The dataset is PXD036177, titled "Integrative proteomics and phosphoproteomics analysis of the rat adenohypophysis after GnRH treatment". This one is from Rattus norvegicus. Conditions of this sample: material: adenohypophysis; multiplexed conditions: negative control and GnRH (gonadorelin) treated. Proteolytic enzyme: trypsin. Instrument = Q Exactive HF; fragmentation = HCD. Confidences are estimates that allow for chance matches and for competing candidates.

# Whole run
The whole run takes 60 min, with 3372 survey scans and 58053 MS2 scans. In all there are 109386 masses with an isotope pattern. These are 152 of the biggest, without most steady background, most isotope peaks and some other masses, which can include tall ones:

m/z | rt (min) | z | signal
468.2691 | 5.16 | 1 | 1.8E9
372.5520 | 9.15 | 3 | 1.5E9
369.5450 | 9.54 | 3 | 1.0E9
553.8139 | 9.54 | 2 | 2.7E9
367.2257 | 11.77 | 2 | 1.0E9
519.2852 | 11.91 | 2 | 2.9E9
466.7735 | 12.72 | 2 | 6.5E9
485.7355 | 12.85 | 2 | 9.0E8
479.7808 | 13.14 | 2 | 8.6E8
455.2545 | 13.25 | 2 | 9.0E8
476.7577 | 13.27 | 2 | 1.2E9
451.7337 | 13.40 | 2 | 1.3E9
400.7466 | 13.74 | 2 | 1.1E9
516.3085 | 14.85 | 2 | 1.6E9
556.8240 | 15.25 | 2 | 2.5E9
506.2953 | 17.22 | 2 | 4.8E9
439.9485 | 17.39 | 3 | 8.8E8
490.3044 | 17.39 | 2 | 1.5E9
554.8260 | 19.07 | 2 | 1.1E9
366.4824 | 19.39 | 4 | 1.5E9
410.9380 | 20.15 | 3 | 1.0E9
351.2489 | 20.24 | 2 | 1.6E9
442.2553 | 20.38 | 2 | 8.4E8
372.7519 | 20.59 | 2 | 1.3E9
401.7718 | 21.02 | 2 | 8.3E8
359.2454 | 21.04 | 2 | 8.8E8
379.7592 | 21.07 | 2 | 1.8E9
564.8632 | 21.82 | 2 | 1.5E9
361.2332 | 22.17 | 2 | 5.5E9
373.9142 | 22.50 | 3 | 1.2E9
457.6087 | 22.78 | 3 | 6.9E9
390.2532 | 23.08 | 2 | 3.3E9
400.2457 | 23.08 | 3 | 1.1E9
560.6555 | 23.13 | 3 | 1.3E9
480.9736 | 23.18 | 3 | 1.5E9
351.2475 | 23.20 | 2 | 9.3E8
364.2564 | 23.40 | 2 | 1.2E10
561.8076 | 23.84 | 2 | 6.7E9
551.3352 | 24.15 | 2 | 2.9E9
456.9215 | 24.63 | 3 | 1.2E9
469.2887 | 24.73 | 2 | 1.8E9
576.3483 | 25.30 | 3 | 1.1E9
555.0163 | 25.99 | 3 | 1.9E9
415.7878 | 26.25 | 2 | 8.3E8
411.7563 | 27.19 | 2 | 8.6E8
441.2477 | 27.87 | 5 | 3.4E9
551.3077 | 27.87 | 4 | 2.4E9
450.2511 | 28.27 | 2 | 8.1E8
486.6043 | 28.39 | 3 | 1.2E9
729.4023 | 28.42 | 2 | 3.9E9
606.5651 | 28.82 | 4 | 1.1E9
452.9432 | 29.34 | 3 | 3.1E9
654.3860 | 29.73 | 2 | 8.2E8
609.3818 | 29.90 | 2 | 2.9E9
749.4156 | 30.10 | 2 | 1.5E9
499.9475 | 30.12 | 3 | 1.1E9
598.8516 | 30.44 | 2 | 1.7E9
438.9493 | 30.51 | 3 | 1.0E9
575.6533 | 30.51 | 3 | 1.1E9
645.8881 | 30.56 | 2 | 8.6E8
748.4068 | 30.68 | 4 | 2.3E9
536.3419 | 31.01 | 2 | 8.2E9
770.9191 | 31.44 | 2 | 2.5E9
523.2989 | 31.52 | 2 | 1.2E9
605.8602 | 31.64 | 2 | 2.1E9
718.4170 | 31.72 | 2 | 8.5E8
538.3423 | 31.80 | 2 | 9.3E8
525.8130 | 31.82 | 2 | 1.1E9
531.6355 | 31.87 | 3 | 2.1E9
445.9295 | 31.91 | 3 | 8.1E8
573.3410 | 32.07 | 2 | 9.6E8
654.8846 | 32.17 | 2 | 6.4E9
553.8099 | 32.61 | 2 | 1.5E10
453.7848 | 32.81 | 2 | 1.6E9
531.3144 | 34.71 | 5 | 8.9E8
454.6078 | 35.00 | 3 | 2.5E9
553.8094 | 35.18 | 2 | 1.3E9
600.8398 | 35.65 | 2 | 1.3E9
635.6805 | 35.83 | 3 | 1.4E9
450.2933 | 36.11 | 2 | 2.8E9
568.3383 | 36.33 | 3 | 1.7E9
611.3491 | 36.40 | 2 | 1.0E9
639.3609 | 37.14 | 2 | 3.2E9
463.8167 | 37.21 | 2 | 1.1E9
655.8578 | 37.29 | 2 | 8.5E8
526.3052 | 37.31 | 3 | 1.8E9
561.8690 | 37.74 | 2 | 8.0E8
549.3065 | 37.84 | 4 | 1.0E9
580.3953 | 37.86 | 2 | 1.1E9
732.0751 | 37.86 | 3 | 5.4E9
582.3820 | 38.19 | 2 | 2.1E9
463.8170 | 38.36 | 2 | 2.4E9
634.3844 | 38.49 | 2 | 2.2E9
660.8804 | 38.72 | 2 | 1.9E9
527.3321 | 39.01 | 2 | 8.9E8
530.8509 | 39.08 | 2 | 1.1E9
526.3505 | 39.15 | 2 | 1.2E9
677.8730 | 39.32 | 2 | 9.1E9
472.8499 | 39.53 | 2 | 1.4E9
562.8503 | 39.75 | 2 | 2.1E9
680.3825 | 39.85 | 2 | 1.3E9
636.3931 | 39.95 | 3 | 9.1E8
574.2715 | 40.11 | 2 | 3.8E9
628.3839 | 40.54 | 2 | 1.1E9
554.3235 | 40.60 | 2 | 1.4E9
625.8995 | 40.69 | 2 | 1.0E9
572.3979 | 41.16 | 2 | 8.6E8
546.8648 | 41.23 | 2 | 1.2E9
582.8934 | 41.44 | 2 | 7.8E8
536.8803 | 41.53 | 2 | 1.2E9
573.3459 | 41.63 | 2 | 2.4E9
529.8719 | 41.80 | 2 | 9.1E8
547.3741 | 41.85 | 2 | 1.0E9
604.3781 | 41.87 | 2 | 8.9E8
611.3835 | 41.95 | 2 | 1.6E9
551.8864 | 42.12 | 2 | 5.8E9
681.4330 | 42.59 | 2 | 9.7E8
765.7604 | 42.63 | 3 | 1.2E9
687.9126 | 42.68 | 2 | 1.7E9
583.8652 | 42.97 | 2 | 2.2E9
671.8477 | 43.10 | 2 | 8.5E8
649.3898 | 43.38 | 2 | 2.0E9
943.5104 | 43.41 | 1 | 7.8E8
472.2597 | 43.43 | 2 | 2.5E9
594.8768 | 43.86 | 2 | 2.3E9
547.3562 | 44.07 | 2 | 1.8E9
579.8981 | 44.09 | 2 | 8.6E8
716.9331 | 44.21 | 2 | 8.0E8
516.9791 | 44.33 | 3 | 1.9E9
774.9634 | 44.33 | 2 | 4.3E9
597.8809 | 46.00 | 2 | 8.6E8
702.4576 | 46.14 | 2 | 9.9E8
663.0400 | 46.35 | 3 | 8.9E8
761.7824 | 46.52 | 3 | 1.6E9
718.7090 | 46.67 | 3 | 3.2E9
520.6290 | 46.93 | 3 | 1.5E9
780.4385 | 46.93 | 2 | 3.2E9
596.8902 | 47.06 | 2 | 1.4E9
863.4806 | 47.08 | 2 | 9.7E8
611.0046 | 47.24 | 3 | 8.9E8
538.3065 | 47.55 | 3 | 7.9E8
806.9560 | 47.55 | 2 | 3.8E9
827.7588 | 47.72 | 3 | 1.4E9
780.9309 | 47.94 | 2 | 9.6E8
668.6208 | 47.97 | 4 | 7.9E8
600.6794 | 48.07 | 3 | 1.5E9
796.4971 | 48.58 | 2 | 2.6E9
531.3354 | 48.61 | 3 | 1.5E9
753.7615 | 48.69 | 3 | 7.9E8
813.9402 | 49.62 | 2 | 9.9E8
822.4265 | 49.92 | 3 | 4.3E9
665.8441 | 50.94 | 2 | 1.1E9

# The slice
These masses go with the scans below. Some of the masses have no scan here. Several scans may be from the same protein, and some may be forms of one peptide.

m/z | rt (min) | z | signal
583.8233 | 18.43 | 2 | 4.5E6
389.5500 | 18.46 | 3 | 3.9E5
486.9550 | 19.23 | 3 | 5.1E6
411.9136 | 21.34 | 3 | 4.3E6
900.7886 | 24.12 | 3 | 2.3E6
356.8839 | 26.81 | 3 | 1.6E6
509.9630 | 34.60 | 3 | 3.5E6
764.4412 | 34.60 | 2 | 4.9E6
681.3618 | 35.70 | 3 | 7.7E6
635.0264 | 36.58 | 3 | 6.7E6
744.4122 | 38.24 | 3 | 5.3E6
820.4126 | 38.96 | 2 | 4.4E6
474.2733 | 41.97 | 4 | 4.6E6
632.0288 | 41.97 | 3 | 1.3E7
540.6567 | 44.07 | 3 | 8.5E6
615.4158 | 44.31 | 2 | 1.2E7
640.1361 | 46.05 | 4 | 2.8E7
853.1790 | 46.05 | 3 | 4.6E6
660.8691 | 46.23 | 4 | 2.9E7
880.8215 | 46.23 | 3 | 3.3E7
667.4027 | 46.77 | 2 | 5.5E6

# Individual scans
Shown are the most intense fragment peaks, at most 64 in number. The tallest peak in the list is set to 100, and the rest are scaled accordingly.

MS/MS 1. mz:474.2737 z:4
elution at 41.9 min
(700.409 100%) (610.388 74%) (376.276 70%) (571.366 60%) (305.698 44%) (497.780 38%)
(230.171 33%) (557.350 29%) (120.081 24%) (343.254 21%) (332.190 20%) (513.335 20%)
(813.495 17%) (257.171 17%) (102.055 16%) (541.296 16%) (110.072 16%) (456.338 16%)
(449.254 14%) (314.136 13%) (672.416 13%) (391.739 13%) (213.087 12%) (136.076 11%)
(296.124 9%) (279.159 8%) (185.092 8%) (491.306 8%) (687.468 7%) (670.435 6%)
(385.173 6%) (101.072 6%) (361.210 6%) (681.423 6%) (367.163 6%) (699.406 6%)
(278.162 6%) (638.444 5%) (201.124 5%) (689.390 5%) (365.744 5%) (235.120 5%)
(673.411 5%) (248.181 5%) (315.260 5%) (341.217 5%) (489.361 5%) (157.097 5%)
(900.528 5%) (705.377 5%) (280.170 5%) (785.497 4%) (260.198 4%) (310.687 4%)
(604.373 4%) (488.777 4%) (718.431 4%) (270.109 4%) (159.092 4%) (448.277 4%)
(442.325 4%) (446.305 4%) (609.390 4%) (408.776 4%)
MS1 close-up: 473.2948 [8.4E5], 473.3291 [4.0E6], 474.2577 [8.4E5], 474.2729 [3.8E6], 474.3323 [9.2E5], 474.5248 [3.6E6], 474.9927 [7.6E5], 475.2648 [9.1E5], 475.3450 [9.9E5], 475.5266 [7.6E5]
Possible sequences:
- (+229.16)-LLDELSPDTAPHK(+229.16) (prob. 99%)
From: Ferrochelatase (Fech, A0A8I6GEM4)
What each peak is: 102.055 is immonium E, 110.072 is immonium H, 157.097 is int(SP-CO), 185.092 is int(SP), 201.124 is int(LS), 213.087 is int(PD), 230.171 is whole tag, 235.120 is int(PH), 257.171 is y2++, 296.124 is int(PDT-H2O), 305.698 is y3++, 314.136 is int(PDT), 315.260 is a1, 332.190 is y7+++, 341.217 is y4++, 343.254 is b1, 376.276 is y1, 385.173 is int(PDTA), 391.739 is y5++, 449.254 is y6++, 456.338 is b2, 488.777 is y7-H2O++, 497.780 is y7++, 513.335 is y2, 541.296 is y8++, 571.366 is b3, 610.388 is y3, 672.416 is a4, 681.423 is y4, 700.409 is b4, 785.497 is a5, 813.495 is b5, 900.528 is b6

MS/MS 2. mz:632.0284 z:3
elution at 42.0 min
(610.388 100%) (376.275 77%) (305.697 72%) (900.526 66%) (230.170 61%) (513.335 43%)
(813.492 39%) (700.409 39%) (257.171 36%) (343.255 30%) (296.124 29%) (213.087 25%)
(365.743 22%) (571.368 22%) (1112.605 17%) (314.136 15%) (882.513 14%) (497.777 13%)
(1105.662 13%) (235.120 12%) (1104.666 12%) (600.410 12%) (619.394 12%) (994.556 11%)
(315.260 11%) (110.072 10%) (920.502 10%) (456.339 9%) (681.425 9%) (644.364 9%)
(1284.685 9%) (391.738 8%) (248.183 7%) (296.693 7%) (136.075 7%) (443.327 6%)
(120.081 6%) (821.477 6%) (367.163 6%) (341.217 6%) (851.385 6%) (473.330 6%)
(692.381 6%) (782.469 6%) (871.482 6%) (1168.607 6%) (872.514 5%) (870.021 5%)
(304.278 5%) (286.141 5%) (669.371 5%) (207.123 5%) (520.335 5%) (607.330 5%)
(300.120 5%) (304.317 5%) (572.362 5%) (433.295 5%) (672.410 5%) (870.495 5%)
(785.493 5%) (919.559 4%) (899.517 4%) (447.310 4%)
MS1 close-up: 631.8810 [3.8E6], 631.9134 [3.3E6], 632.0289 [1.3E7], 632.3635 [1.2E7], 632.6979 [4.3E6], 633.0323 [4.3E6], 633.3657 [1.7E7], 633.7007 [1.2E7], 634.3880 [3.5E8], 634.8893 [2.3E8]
Same neutral mass as scan 1, in a different charge state and at about the same time. Shared peaks include that scan's y2, y2++, y3, y3++, y4, y4++, y5++ and y7++.
Possible sequences:
- (+229.16)-LLDELSPDTAPHK(+229.16) (prob. 99%)
From: Ferrochelatase (Fech, A0A8I6GEM4)
What each peak is: 110.072 is immonium H, 207.123 is int(PH-CO), 213.087 is int(PD), 230.170 is whole tag, 235.120 is int(PH), 257.171 is y2++, 296.124 is int(PDT-H2O), 300.120 is int(SPD), 305.697 is y3++, 314.136 is int(PDT), 315.260 is a1, 341.217 is y4++, 343.255 is b1, 376.275 is y1, 391.738 is y5++, 456.339 is b2, 497.777 is y7++, 513.335 is y2, 571.368 is b3, 610.388 is y3, 672.410 is a4, 681.425 is y4, 700.409 is b4, 782.469 is y5, 785.493 is a5, 813.492 is b5, 882.513 is b6-H2O, 900.526 is b6, 994.556 is y7, 1112.605 is b8, 1284.685 is b10

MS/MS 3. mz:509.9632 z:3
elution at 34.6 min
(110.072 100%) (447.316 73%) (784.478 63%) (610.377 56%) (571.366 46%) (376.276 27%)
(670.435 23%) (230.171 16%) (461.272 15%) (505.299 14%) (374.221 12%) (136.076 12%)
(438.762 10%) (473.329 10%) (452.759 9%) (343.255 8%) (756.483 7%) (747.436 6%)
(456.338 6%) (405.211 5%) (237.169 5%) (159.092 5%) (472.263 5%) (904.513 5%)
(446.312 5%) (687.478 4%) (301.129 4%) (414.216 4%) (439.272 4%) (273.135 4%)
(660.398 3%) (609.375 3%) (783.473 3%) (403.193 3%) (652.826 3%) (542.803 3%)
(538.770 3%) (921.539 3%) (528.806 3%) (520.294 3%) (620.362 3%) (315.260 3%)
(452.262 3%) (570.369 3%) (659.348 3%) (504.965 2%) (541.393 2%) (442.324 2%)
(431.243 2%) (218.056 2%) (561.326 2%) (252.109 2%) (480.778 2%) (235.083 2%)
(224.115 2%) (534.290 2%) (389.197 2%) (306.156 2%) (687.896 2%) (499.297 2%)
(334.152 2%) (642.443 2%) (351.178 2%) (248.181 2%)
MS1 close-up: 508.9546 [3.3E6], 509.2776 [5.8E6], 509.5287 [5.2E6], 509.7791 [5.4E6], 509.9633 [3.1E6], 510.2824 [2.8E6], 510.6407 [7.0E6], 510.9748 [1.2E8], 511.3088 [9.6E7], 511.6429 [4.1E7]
Possible sequences:
- (+229.16)-IVVEAQDAQGLR (prob. 90%)
From: Cadherin-5 (Cdh5, F1M7E5)
What each peak is: 230.171 is whole tag, 315.260 is a1, 343.255 is b1, 442.324 is b2, 541.393 is b3, 642.443 is a4, 659.348 is y6, 670.435 is b4

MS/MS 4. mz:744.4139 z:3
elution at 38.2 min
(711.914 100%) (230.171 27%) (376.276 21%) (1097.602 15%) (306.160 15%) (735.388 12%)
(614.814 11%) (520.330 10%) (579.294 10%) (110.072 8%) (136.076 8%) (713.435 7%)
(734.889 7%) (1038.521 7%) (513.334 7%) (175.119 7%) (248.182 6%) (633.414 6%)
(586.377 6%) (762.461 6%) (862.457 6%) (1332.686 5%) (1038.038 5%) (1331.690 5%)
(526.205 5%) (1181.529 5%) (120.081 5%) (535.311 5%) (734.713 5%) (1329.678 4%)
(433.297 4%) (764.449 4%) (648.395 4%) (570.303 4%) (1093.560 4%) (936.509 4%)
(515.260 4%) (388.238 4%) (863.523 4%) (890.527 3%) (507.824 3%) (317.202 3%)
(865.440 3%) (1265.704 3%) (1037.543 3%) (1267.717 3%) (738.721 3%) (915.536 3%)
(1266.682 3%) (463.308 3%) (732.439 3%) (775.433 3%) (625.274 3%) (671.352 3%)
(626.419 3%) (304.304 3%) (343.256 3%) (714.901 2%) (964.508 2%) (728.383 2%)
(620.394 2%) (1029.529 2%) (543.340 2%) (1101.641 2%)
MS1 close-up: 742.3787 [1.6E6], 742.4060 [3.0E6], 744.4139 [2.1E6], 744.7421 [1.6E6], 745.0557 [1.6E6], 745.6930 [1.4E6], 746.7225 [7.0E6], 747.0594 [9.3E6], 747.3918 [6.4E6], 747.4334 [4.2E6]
Possible sequences:
- (+229.16)-IYHEQEQALQELGSK(+229.16) (prob. 90%)
From: RUN and FYVE domain containing 2 (Rufy2, A0A0G2K4D6)
What each peak is: 110.072 is immonium H, 136.076 is immonium Y, 230.171 is whole tag, 343.256 is b1, 376.276 is y1, 463.308 is y2, 515.260 is b6++, 520.330 is y3, 579.294 is b7++, 614.814 is b8++, 633.414 is y4, 671.352 is b9++, 735.388 is b10++, 738.721 is precursor-NH3+++, 762.461 is y5, 890.527 is y6, 1029.529 is b6
Likely interfering peptide: (+229.16)-SAFLC(+57.02)GVM(+15.99)K(+229.16) [z=2] - 388.238 is b2, 535.311 is b3, 648.395 is b4, 865.440 is b6, 964.508 is b7

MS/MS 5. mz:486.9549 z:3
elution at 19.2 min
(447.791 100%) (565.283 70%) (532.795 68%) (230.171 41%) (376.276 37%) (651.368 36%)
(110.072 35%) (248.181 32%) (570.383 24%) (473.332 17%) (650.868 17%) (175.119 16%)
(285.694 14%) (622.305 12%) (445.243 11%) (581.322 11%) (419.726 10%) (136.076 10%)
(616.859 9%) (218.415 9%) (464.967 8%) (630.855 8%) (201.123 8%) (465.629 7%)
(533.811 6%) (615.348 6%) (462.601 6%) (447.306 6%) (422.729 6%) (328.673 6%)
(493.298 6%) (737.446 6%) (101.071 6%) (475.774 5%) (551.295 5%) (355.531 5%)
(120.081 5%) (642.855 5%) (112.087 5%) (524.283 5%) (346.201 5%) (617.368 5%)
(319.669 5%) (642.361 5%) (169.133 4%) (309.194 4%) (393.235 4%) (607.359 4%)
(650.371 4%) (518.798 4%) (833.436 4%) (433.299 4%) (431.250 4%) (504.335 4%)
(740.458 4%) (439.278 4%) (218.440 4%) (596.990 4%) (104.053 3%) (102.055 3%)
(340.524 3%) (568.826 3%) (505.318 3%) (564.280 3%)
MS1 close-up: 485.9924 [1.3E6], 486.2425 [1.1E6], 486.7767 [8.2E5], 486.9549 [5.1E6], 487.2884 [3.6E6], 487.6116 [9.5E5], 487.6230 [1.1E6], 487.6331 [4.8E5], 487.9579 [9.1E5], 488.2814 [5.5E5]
Possible sequences: no reliable match

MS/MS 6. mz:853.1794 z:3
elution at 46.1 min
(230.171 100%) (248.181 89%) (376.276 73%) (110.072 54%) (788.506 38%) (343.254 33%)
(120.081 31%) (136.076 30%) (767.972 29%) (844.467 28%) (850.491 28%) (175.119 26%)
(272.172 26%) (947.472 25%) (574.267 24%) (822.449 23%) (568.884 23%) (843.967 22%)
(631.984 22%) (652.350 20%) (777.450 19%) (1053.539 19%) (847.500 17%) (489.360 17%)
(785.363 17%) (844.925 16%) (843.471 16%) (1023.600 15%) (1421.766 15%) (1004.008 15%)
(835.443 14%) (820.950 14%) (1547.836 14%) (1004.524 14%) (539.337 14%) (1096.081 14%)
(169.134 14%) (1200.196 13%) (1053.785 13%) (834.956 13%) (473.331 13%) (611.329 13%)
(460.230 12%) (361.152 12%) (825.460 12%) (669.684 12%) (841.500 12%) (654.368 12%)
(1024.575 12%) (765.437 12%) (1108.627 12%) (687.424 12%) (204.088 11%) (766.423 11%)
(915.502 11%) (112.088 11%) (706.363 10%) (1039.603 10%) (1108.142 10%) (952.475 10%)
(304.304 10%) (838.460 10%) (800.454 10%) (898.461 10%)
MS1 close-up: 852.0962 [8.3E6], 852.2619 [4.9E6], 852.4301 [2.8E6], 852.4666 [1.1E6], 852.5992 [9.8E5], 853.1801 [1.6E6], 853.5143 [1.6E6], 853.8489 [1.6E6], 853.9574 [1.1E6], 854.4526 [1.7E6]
Possible sequences:
- (+229.16)-LHSLVK(+229.16)PSVDFVC(+57.02)QLK(+229.16) (prob. 99%)
From: Glutathione S-transferase LANCL1 (Lancl1, Q9QX69)
What each peak is: 110.072 is immonium H, 120.081 is immonium F, 230.171 is whole tag, 343.254 is b1, 376.276 is y1, 489.360 is y2, 568.884 is b6++, 767.972 is b10++, 777.450 is y4, 841.500 is b11++, 847.500 is precursor-NH3+++, 1039.603 is y14++, 1108.142 is y15++, 1421.766 is y10

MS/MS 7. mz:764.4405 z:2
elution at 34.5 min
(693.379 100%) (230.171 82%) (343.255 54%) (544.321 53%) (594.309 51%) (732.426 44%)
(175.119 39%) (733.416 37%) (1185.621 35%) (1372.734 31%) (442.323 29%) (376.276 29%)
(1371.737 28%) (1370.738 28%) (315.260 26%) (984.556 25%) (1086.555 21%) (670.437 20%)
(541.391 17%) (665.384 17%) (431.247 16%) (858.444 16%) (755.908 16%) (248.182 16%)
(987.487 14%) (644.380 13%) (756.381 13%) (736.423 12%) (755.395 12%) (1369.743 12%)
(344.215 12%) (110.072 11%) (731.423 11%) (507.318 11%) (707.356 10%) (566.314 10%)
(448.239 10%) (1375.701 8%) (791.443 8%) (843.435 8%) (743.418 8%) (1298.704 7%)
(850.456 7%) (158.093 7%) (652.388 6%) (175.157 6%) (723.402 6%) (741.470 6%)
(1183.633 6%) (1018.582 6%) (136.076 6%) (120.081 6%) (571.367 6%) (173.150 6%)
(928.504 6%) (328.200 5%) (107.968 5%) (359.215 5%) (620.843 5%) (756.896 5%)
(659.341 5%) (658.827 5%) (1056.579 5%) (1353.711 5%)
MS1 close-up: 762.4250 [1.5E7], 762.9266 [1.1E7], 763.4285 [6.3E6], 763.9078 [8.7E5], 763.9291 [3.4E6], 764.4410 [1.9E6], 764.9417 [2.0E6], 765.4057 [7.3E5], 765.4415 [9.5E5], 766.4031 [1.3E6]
The same neutral mass as scan 3, in a different charge state and at about the same time. Recurring here: that scan's b1, b2, b3, b4 and y6.
Possible sequences:
- (+229.16)-IVVEAQDAQGLR (prob. 99%)
From: Cadherin-5 (Cdh5, F1M7E5)
What each peak is: 158.093 is y1-NH3, 175.119 is y1, 230.171 is whole tag, 315.260 is a1, 328.200 is y3-NH3, 343.255 is b1, 442.323 is b2, 541.391 is b3, 544.321 is y5, 659.341 is y6, 670.437 is b4, 741.470 is b5, 858.444 is y8, 984.556 is b7, 987.487 is y9, 1086.555 is y10, 1185.621 is y11

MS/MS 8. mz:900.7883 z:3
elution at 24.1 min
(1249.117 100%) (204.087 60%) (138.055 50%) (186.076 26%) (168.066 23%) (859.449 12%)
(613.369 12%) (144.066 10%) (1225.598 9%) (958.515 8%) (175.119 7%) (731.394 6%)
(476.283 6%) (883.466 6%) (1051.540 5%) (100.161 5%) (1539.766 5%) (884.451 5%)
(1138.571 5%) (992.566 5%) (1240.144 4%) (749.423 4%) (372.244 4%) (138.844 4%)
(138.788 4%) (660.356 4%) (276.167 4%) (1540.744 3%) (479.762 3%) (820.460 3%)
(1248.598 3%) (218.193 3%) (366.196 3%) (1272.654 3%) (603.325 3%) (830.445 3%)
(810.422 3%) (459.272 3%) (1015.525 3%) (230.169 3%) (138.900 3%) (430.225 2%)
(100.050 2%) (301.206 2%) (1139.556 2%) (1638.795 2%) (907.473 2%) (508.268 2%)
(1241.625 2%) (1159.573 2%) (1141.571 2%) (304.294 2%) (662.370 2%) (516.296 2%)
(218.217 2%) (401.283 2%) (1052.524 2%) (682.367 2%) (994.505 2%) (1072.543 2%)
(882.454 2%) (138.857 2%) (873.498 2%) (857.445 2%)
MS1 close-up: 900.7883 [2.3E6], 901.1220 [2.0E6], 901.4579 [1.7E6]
Possible sequences:
- (+229.16)-AASGSGAQVGGSISSGSSASSVTVTR with O-linked sugar of composition HexNAc1 (+203.079 Da) (unlocalised) (prob. 90%)
From: Prelamin-A/C (Lmna, P48679)
What each peak is: 138.055 is oxonium HexNAc fragment, 144.066 is oxonium HexNAc fragment, 168.066 is oxonium HexNAc-2H2O, 175.119 is y1, 186.076 is oxonium HexNAc-H2O, 204.087 is oxonium HexNAc, 230.169 is whole tag, 276.167 is y2, 301.206 is b1, 372.244 is b2, 459.272 is b3, 476.283 is y4, 516.296 is b4, 603.325 is b5, 660.356 is b6, 662.370 is y6, 731.394 is b7, 749.423 is y7, 820.460 is y8, 859.449 is b8, 907.473 is y9, 958.515 is b9, 994.505 is y10, 1015.525 is b10, 1051.540 is y11, 1072.543 is b11, 1138.571 is y12, 1141.571 is b12-H2O, 1159.573 is b12, 1225.598 is y13, 1249.117 is Y0++, 1272.654 is b13, 1539.766 is y17

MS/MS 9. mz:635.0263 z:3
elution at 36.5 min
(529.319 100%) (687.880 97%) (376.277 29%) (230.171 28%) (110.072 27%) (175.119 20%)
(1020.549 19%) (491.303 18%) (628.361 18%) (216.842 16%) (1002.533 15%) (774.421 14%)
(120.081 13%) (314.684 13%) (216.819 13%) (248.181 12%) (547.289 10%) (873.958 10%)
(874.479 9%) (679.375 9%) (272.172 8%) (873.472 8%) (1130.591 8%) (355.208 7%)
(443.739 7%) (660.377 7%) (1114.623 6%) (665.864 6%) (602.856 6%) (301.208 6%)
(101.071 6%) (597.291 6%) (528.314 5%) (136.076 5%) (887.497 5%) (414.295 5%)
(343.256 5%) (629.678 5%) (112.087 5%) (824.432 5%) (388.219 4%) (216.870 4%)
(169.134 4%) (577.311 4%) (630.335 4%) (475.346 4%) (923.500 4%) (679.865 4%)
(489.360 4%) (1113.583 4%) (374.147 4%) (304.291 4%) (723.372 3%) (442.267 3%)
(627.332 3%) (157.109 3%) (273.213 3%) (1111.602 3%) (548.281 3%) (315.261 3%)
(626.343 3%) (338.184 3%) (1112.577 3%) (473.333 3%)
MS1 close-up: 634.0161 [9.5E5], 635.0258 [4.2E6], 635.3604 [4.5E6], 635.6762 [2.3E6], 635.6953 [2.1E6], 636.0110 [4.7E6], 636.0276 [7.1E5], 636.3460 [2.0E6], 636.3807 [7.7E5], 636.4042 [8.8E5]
Possible sequences:
- (+229.16)-ALDPTRPVTFVSNTR (prob. 99%)
From: Beta-glucuronidase (Gusb, P06760)
What each peak is: 112.087 is immonium R-NH3, 120.081 is immonium F, 157.109 is y1-H2O, 175.119 is y1, 230.171 is whole tag, 273.213 is a1, 301.208 is b1, 355.208 is int(PTR), 414.295 is b2, 442.267 is b6++, 529.319 is b3, 679.375 is y12-NH3++, 687.880 is y12++, 723.372 is y6, 824.432 is y7, 923.500 is y8, 1002.533 is y9-H2O, 1020.549 is y9
Likely interfering peptide: (+229.16)-TSELNLDQFHDK(+229.16) [z=3] - 376.277 is y1, 491.303 is y2, 628.361 is y3, 660.377 is b4, 774.421 is b5, 1130.591 is b8

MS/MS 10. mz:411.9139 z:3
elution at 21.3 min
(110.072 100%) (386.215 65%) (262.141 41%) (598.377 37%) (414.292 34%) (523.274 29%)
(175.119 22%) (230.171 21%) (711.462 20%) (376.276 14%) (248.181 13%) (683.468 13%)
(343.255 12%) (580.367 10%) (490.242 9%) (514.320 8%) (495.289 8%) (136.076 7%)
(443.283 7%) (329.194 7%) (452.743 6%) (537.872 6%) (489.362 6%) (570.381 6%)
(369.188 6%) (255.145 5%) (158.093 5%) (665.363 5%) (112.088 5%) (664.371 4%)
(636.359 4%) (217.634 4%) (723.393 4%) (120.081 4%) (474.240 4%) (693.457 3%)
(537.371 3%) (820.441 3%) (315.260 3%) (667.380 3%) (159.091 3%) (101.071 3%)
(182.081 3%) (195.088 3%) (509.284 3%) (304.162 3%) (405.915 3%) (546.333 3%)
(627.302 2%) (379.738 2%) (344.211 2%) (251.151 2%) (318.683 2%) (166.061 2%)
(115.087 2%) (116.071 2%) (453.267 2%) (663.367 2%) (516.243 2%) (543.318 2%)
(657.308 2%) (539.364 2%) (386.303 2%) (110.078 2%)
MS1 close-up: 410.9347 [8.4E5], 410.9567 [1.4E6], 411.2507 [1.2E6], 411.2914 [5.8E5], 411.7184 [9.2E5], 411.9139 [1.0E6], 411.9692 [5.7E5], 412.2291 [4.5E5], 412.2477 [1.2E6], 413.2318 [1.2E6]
Possible sequences:
- (+229.16)-LAPSLHGGPR (prob. 99%)
From: Cadherin-5 (Cdh5, F1M7E5)
What each peak is: 110.072 is immonium H, 112.088 is immonium R-NH3, 158.093 is y1-NH3, 175.119 is y1, 195.088 is int(HG), 230.171 is whole tag, 251.151 is int(LH), 255.145 is y2-NH3, 262.141 is y5++, 315.260 is a1, 318.683 is y6++, 329.194 is y3, 343.255 is b1, 369.188 is y4-NH3, 386.215 is y4, 414.292 is b2, 523.274 is y5, 570.381 is a4, 580.367 is b4-H2O, 598.377 is b4, 636.359 is y6, 683.468 is a5, 693.457 is b5-H2O, 711.462 is b5, 723.393 is y7, 820.441 is y8

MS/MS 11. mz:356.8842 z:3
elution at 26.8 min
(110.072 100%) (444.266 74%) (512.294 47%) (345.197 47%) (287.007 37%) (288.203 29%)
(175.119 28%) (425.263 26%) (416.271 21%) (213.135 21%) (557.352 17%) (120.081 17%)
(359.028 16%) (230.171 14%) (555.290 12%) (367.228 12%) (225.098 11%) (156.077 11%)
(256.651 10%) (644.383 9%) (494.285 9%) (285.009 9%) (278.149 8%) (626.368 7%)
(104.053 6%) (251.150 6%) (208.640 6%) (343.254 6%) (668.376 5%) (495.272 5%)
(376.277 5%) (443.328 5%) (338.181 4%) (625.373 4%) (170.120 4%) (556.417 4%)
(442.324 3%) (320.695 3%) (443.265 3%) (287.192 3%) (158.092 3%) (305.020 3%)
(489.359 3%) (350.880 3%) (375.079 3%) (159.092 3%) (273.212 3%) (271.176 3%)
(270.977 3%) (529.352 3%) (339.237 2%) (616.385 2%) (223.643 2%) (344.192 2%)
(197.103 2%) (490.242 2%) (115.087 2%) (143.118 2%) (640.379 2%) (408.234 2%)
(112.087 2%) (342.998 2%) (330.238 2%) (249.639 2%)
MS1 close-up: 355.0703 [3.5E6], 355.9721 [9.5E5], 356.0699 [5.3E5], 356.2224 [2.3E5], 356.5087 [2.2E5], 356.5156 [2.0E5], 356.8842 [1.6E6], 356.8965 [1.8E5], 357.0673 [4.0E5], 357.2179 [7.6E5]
Possible sequences:
- (+229.16)-DVLSHLR (prob. 99%)
From: RUN and FYVE domain containing 2 (Rufy2, A0A0G2K4D6)
What each peak is: 110.072 is immonium H, 112.087 is immonium R-NH3, 158.092 is y1-NH3, 175.119 is y1, 197.103 is int(SH-CO), 213.135 is y3++, 225.098 is int(SH), 230.171 is whole tag, 251.150 is int(HL), 256.651 is y4++, 271.176 is y2-NH3, 288.203 is y2, 338.181 is int(LSH), 345.197 is b1, 350.880 is precursor-H2O+++, 408.234 is y3-NH3, 416.271 is a2, 425.263 is y3, 444.266 is b2, 494.285 is y4-H2O, 495.272 is y4-NH3, 512.294 is y4, 529.352 is a3, 557.352 is b3, 616.385 is a4, 625.373 is y5, 626.368 is b4-H2O, 644.383 is b4

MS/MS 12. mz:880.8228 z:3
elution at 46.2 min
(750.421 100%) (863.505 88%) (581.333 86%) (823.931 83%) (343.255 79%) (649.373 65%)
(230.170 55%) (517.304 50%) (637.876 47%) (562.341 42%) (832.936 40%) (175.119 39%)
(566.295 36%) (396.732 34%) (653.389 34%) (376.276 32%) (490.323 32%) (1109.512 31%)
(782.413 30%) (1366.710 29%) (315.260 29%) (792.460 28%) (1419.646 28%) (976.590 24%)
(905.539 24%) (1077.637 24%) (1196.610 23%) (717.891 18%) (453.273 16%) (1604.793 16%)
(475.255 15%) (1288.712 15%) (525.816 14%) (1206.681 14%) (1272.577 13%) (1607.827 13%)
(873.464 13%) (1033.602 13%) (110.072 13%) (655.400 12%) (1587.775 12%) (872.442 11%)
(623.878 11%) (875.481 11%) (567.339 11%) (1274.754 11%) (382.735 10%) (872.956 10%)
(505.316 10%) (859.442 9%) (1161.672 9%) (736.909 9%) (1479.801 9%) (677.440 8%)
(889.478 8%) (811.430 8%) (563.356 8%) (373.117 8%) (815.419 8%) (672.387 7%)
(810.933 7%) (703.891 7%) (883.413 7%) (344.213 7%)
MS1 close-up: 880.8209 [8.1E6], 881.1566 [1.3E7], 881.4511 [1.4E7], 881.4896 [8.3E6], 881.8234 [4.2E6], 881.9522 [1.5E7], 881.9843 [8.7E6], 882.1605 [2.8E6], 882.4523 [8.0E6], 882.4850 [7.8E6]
Possible sequences:
- (+229.16)-IPQSHIQQIC(+57.02)ETILTSGEK(+229.16) (prob. 99%)
From: Glutathione S-transferase LANCL1 (Lancl1, Q9QX69)
What each peak is: 110.072 is immonium H, 230.170 is whole tag, 315.260 is a1, 343.255 is b1, 376.276 is y1, 396.732 is b5++, 453.273 is b6++, 505.316 is y2, 517.304 is b7++, 562.341 is y3, 581.333 is b8++, 637.876 is b9++, 649.373 is y4, 655.400 is b4, 717.891 is b10++, 750.421 is y5, 782.413 is b11++, 792.460 is b5, 823.931 is b12-H2O++, 832.936 is b12++, 863.505 is y6, 889.478 is b13++, 905.539 is b6, 976.590 is y7, 1033.602 is b7, 1077.637 is y8, 1206.681 is y9, 1274.754 is b9, 1366.710 is y10, 1479.801 is y11

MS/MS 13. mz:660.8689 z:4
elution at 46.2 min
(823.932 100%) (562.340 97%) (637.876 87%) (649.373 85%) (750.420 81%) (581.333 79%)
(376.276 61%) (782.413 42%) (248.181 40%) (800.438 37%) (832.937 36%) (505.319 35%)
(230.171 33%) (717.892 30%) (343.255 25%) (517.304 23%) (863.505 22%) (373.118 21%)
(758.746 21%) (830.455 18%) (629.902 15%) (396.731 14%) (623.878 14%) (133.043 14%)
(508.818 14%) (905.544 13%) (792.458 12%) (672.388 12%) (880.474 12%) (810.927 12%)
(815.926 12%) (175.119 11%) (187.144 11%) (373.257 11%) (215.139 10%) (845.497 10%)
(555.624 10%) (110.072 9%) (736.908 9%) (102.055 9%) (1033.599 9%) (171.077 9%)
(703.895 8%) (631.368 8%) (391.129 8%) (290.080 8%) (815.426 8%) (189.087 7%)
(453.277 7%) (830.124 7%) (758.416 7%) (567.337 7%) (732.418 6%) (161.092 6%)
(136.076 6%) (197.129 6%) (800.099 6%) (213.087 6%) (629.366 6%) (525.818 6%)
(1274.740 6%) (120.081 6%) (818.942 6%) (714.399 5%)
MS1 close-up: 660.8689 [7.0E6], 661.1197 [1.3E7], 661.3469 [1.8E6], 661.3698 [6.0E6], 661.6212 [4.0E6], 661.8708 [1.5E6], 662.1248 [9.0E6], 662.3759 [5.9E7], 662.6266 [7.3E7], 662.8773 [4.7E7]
The same neutral mass as scan 12, at another charge and at about the same time. The peaks in common include that scan's b11++, b12++, y1, y2, y3, y4, y5 and y6.
Possible sequences:
- (+229.16)-IPQSHIQQIC(+57.02)ETILTSGEK(+229.16) (prob. 99%)
From: Glutathione S-transferase LANCL1 (Lancl1, Q9QX69)
What each peak is: 102.055 is immonium E, 110.072 is immonium H, 133.043 is immonium C(cam), 161.092 is int(TS-CO), 171.077 is int(TS-H2O), 187.144 is int(TI-CO), 189.087 is int(TS), 197.129 is int(TI-H2O), 215.139 is int(TI), 230.171 is whole tag, 290.080 is int(C(+57.02)E), 343.255 is b1, 373.118 is int(C(+57.02)ET-H2O), 376.276 is y1, 391.129 is int(C(+57.02)ET), 396.731 is b5++, 453.277 is b6++, 505.319 is y2, 517.304 is b7++, 562.340 is y3, 581.333 is b8++, 629.366 is b9-NH3++, 631.368 is y4-H2O, 637.876 is b9++, 649.373 is y4, 717.892 is b10++, 750.420 is y5, 782.413 is b11++, 792.458 is b5, 823.932 is b12-H2O++, 832.937 is b12++, 845.497 is y6-H2O, 863.505 is y6, 880.474 is b13-H2O++, 905.544 is b6, 1033.599 is b7, 1274.740 is b9

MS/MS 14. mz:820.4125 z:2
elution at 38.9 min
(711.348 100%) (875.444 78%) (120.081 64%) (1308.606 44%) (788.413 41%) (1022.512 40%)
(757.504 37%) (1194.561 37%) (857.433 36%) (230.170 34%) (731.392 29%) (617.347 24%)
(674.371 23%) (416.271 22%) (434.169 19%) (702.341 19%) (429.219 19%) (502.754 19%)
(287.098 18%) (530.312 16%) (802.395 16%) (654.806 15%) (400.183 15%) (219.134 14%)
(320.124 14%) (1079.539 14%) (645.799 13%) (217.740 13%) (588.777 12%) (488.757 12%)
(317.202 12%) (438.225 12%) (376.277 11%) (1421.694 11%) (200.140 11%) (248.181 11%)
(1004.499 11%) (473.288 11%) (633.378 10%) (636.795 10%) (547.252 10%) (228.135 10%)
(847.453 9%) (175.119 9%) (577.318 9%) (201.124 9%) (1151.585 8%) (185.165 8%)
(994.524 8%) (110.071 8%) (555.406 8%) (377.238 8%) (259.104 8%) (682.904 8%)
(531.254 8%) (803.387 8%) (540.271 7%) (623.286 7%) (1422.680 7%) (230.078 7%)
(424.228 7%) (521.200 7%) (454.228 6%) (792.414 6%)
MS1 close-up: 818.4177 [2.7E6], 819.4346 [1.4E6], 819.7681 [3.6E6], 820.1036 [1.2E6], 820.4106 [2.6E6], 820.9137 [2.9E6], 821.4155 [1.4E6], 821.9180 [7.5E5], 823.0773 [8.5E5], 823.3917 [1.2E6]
Possible sequences:
- (+229.16)-SVGGSGGGSFGDNLVT (prob. 99%)
From: Prelamin-A/C (Lmna, P48679)
What each peak is: 120.081 is immonium F, 200.140 is int(NL-CO), 201.124 is y2-H2O, 219.134 is y2, 228.135 is int(NL), 230.078 is int(DN), 230.170 is whole tag, 259.104 is int(GGSG), 287.098 is int(GDN), 317.202 is b1, 320.124 is int(FGD), 400.183 is int(GDNL), 416.271 is b2, 434.169 is int(FGDN), 473.288 is b3, 530.312 is b4, 617.347 is b5, 674.371 is b6, 731.392 is b7, 788.413 is b8, 847.453 is a9, 857.433 is b9-H2O, 875.444 is b9, 994.524 is a10, 1004.499 is b10-H2O, 1022.512 is b10, 1079.539 is b11, 1194.561 is b12, 1308.606 is b13, 1421.694 is b14

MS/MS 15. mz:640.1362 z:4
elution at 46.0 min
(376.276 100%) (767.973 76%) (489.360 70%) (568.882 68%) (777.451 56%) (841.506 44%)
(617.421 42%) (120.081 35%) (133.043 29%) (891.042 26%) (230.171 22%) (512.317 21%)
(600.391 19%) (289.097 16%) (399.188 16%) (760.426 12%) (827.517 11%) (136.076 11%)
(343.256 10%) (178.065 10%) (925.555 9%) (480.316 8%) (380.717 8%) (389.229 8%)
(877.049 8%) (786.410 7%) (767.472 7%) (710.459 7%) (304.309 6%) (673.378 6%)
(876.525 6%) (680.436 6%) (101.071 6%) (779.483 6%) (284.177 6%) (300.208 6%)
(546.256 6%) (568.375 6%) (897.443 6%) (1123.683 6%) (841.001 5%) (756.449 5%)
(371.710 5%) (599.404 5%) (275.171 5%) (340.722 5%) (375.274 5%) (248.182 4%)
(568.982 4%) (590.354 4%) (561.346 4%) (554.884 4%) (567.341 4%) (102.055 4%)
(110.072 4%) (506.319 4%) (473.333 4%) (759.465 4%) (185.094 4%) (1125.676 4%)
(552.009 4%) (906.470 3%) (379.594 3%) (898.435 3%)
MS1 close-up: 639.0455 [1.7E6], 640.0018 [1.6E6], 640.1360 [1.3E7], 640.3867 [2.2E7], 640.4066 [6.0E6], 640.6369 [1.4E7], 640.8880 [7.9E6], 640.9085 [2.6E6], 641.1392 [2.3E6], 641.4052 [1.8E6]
The same neutral mass as scan 6, at another charge and at about the same time. Shared peaks include that scan's b1, b6++, b10++, b11++, y1, y2 and y4.
Possible sequences:
- (+229.16)-LHSLVK(+229.16)PSVDFVC(+57.02)QLK(+229.16) (prob. 99%)
From: Glutathione S-transferase LANCL1 (Lancl1, Q9QX69)
What each peak is: 101.071 is immonium Q, 110.072 is immonium H, 120.081 is immonium F, 133.043 is immonium C(cam), 185.094 is int(PS), 230.171 is whole tag, 275.171 is b3-H2O++, 284.177 is b3++, 289.097 is int(C(+57.02)Q), 340.722 is b4++, 343.256 is b1, 376.276 is y1, 379.594 is b6+++, 380.717 is y4-NH3++, 389.229 is y4++, 399.188 is int(PSVD), 480.316 is b2, 489.360 is y2, 512.317 is b10+++, 546.256 is int(PSVDF), 561.346 is b11+++, 567.341 is b3, 568.882 is b6++, 600.391 is y3-NH3, 617.421 is y3, 680.436 is b4, 710.459 is b9++, 759.465 is b10-NH3++, 760.426 is y4-NH3, 767.973 is b10++, 777.451 is y4, 841.506 is b11++, 876.525 is y5, 891.042 is b12++

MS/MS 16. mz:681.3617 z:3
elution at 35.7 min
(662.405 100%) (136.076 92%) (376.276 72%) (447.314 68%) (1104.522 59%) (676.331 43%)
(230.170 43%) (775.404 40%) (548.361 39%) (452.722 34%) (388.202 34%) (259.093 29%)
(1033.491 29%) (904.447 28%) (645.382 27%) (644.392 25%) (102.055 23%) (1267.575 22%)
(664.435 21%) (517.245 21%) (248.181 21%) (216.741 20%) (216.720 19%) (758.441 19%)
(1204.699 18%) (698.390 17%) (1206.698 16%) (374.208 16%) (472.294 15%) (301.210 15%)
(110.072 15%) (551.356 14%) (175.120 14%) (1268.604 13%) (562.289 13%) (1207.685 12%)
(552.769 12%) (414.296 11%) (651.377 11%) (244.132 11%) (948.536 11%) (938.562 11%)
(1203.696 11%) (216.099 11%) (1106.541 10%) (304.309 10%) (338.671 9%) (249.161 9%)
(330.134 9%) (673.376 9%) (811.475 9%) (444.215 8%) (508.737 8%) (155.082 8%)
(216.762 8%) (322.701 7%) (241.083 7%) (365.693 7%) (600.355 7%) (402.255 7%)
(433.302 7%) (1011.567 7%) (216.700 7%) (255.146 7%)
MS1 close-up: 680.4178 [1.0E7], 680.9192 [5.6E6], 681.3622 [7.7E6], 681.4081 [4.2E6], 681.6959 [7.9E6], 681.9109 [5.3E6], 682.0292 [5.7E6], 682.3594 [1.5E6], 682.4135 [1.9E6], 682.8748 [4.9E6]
Possible sequences:
- (+229.16)-TAC(+57.02)NVEEAYINTAK(+229.16) (prob. 99%)
From: a variant or close relative of Ras-related protein Rab-2A (Rab2a, P05712)
What each peak is: 102.055 is immonium E, 136.076 is immonium Y, 216.099 is int(NT), 230.170 is whole tag, 241.083 is int(EE-H2O), 259.093 is int(EE), 322.701 is y4-H2O++, 376.276 is y1, 402.255 is b2, 447.314 is y2, 548.361 is y3, 562.289 is b3, 644.392 is y4-H2O, 645.382 is y4-NH3, 662.405 is y4, 676.331 is b4, 775.404 is b5, 904.447 is b6, 938.562 is y6, 1033.491 is b7, 1104.522 is b8, 1267.575 is b9

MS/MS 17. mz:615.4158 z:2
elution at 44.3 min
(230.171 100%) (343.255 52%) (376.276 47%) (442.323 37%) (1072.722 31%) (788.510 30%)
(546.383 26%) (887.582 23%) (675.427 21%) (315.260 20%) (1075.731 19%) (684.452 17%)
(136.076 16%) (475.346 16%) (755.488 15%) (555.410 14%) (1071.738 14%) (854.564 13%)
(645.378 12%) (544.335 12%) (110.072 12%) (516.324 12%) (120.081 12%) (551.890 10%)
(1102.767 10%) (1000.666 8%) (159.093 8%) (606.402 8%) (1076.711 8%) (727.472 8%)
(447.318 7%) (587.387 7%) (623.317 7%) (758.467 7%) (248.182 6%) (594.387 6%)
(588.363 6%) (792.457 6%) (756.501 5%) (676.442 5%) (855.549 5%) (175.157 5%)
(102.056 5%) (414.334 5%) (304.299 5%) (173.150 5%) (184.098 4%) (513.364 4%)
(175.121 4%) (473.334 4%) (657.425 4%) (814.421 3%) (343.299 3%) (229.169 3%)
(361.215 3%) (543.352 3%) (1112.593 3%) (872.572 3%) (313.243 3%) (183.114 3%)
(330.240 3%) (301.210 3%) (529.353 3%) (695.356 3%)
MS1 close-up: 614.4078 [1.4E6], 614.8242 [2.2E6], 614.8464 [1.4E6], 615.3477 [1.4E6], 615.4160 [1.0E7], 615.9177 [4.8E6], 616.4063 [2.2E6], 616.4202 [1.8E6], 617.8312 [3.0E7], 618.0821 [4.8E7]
Possible sequences:
- (+229.16)-LVLEAVK(+229.16) (prob. 99%)
From: Torsin-3A (Tor3a, Q5M936)
What each peak is: 102.056 is immonium E, 230.171 is whole tag, 315.260 is a1, 343.255 is b1, 376.276 is y1, 414.334 is a2, 442.323 is b2, 475.346 is y2, 529.353 is y3-NH3, 546.383 is y3, 555.410 is b3, 675.427 is y4, 684.452 is b4, 755.488 is b5, 788.510 is y5, 854.564 is b6, 887.582 is y6

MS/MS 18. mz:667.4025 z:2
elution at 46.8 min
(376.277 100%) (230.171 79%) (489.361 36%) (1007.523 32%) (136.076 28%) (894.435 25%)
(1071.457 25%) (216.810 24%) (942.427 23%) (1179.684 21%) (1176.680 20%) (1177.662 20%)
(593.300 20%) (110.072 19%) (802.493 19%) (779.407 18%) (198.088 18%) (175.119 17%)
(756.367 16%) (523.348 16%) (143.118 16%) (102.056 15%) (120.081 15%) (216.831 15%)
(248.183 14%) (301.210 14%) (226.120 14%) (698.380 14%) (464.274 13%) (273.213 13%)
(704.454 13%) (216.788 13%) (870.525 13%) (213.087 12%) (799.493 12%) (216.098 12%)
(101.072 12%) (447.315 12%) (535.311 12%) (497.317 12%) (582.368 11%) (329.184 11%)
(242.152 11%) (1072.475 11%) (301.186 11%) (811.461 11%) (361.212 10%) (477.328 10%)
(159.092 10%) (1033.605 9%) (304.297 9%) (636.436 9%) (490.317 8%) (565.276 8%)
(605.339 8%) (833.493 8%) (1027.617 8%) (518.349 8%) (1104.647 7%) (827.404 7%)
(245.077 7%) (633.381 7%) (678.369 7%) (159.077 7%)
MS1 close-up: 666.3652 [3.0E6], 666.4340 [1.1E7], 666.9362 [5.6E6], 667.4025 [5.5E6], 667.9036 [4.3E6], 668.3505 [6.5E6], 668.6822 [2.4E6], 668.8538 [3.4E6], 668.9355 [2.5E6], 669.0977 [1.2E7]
Possible sequences:
- (+229.16)-AYAYLFK(+229.16) (prob. 99%)
From: Ras-related protein Rab-2A (Rab2a, P05712)
What each peak is: 120.081 is immonium F, 136.076 is immonium Y, 230.171 is whole tag, 273.213 is a1, 301.210 is b1, 376.277 is y1, 464.274 is b2, 523.348 is y2, 535.311 is b3, 636.436 is y3, 698.380 is b4, 799.493 is y4, 811.461 is b5, 870.525 is y5, 1033.605 is y6

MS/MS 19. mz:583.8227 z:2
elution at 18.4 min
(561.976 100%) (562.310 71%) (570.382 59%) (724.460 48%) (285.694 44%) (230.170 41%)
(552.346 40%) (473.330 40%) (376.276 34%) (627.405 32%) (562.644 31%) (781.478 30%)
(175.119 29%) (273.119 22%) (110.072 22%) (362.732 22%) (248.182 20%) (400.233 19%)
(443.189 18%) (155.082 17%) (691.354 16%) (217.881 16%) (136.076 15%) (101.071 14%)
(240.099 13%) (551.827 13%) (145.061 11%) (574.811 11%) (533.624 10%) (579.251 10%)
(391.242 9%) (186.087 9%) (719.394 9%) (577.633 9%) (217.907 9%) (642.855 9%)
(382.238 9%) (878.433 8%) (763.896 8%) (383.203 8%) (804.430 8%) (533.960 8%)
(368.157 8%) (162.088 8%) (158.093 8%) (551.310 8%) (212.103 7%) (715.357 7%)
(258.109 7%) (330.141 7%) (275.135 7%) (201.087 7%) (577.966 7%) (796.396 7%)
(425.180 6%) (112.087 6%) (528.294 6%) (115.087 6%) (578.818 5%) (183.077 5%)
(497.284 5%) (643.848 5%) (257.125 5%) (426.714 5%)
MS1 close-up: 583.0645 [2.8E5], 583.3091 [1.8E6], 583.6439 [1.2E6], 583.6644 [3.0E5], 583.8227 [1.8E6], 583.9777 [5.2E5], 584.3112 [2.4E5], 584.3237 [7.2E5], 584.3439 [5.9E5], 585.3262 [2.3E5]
Possible sequences:
- (+42.01)-ASGQGPGPPK(+229.16) (prob. 99%)
From: BCL2-antagonist/killer 1, isoform CRA_a (Bak1, A6JJK5)
What each peak is: 101.071 is immonium Q, 183.077 is b2-H2O, 201.087 is b2, 212.103 is int(GPG), 230.170 is whole tag, 240.099 is b3-H2O, 258.109 is b3, 273.119 is int(SGQ), 330.141 is int(SGQG), 362.732 is y5++, 368.157 is b4-H2O, 376.276 is y1, 391.242 is y6++, 425.180 is b5-H2O, 443.189 is b5, 473.330 is y2, 570.382 is y3, 579.251 is b7-H2O, 627.405 is y4, 724.460 is y5, 781.478 is y6

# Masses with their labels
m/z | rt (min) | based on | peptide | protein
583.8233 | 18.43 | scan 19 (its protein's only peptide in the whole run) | (+42.01)-ASGQGPGPPK(+229.16) | Bak1 (rests on one peptide)
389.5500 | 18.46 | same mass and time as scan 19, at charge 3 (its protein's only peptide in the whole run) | (+42.01)-ASGQGPGPPK(+229.16) | Bak1 (rests on one peptide)
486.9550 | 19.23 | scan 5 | unlabelled | -
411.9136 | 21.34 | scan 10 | (+229.16)-LAPSLHGGPR | Cdh5
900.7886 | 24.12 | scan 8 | (+229.16)-AASGSGAQVGGSISSGSSASSVTVTR plus O-linked sugar of composition HexNAc1 (+203.079 Da), site not determined | Lmna
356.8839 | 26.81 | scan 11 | (+229.16)-DVLSHLR | Rufy2
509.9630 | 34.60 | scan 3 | (+229.16)-IVVEAQDAQGLR | Cdh5
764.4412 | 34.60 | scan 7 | (+229.16)-IVVEAQDAQGLR | Cdh5
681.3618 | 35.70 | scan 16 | (+229.16)-TAC(+57.02)NVEEAYINTAK(+229.16) | a variant or close relative of Rab2a
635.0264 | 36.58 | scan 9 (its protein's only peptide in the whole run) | (+229.16)-ALDPTRPVTFVSNTR | Gusb (rests on one peptide)
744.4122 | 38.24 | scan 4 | (+229.16)-IYHEQEQALQELGSK(+229.16) | Rufy2
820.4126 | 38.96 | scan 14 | (+229.16)-SVGGSGGGSFGDNLVT | Lmna
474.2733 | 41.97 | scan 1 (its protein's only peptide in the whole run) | (+229.16)-LLDELSPDTAPHK(+229.16) | Fech (rests on one peptide)
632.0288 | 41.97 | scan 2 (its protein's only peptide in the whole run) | (+229.16)-LLDELSPDTAPHK(+229.16) | Fech (rests on one peptide)
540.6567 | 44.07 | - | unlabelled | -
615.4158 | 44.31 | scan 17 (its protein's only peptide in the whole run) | (+229.16)-LVLEAVK(+229.16) | Tor3a (rests on one peptide)
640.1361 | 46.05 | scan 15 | (+229.16)-LHSLVK(+229.16)PSVDFVC(+57.02)QLK(+229.16) | Lancl1
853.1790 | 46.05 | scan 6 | (+229.16)-LHSLVK(+229.16)PSVDFVC(+57.02)QLK(+229.16) | Lancl1
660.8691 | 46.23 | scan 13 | (+229.16)-IPQSHIQQIC(+57.02)ETILTSGEK(+229.16) | Lancl1
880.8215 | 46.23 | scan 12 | (+229.16)-IPQSHIQQIC(+57.02)ETILTSGEK(+229.16) | Lancl1
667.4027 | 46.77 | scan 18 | (+229.16)-AYAYLFK(+229.16) | Rab2a

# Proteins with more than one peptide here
- Scans 3, 7 and 10: 2 peptides of Cadherin-5 (Cdh5, F1M7E5). These scans cover residues 215-226 and 687-696 of its 777 residues.
- Scans 4 and 11: 2 peptides of RUN and FYVE domain containing 2 (Rufy2, A0A0G2K4D6). These scans cover residues 599-605 and 631-645 of its 723 residues.
- Scans 6, 12, 13 and 15: 2 peptides of Glutathione S-transferase LANCL1 (Lancl1, Q9QX69). These scans cover residues 174-192 and 240-255 of its 399 residues.
- Scans 8 and 14: 2 peptides of Prelamin-A/C (Lmna, P48679). These scans cover residues 600-625 and 629-644 of its 665 residues.
- Scans 16 and 18: 2 peptides of Ras-related protein Rab-2A (Rab2a, P05712) or of its close relatives.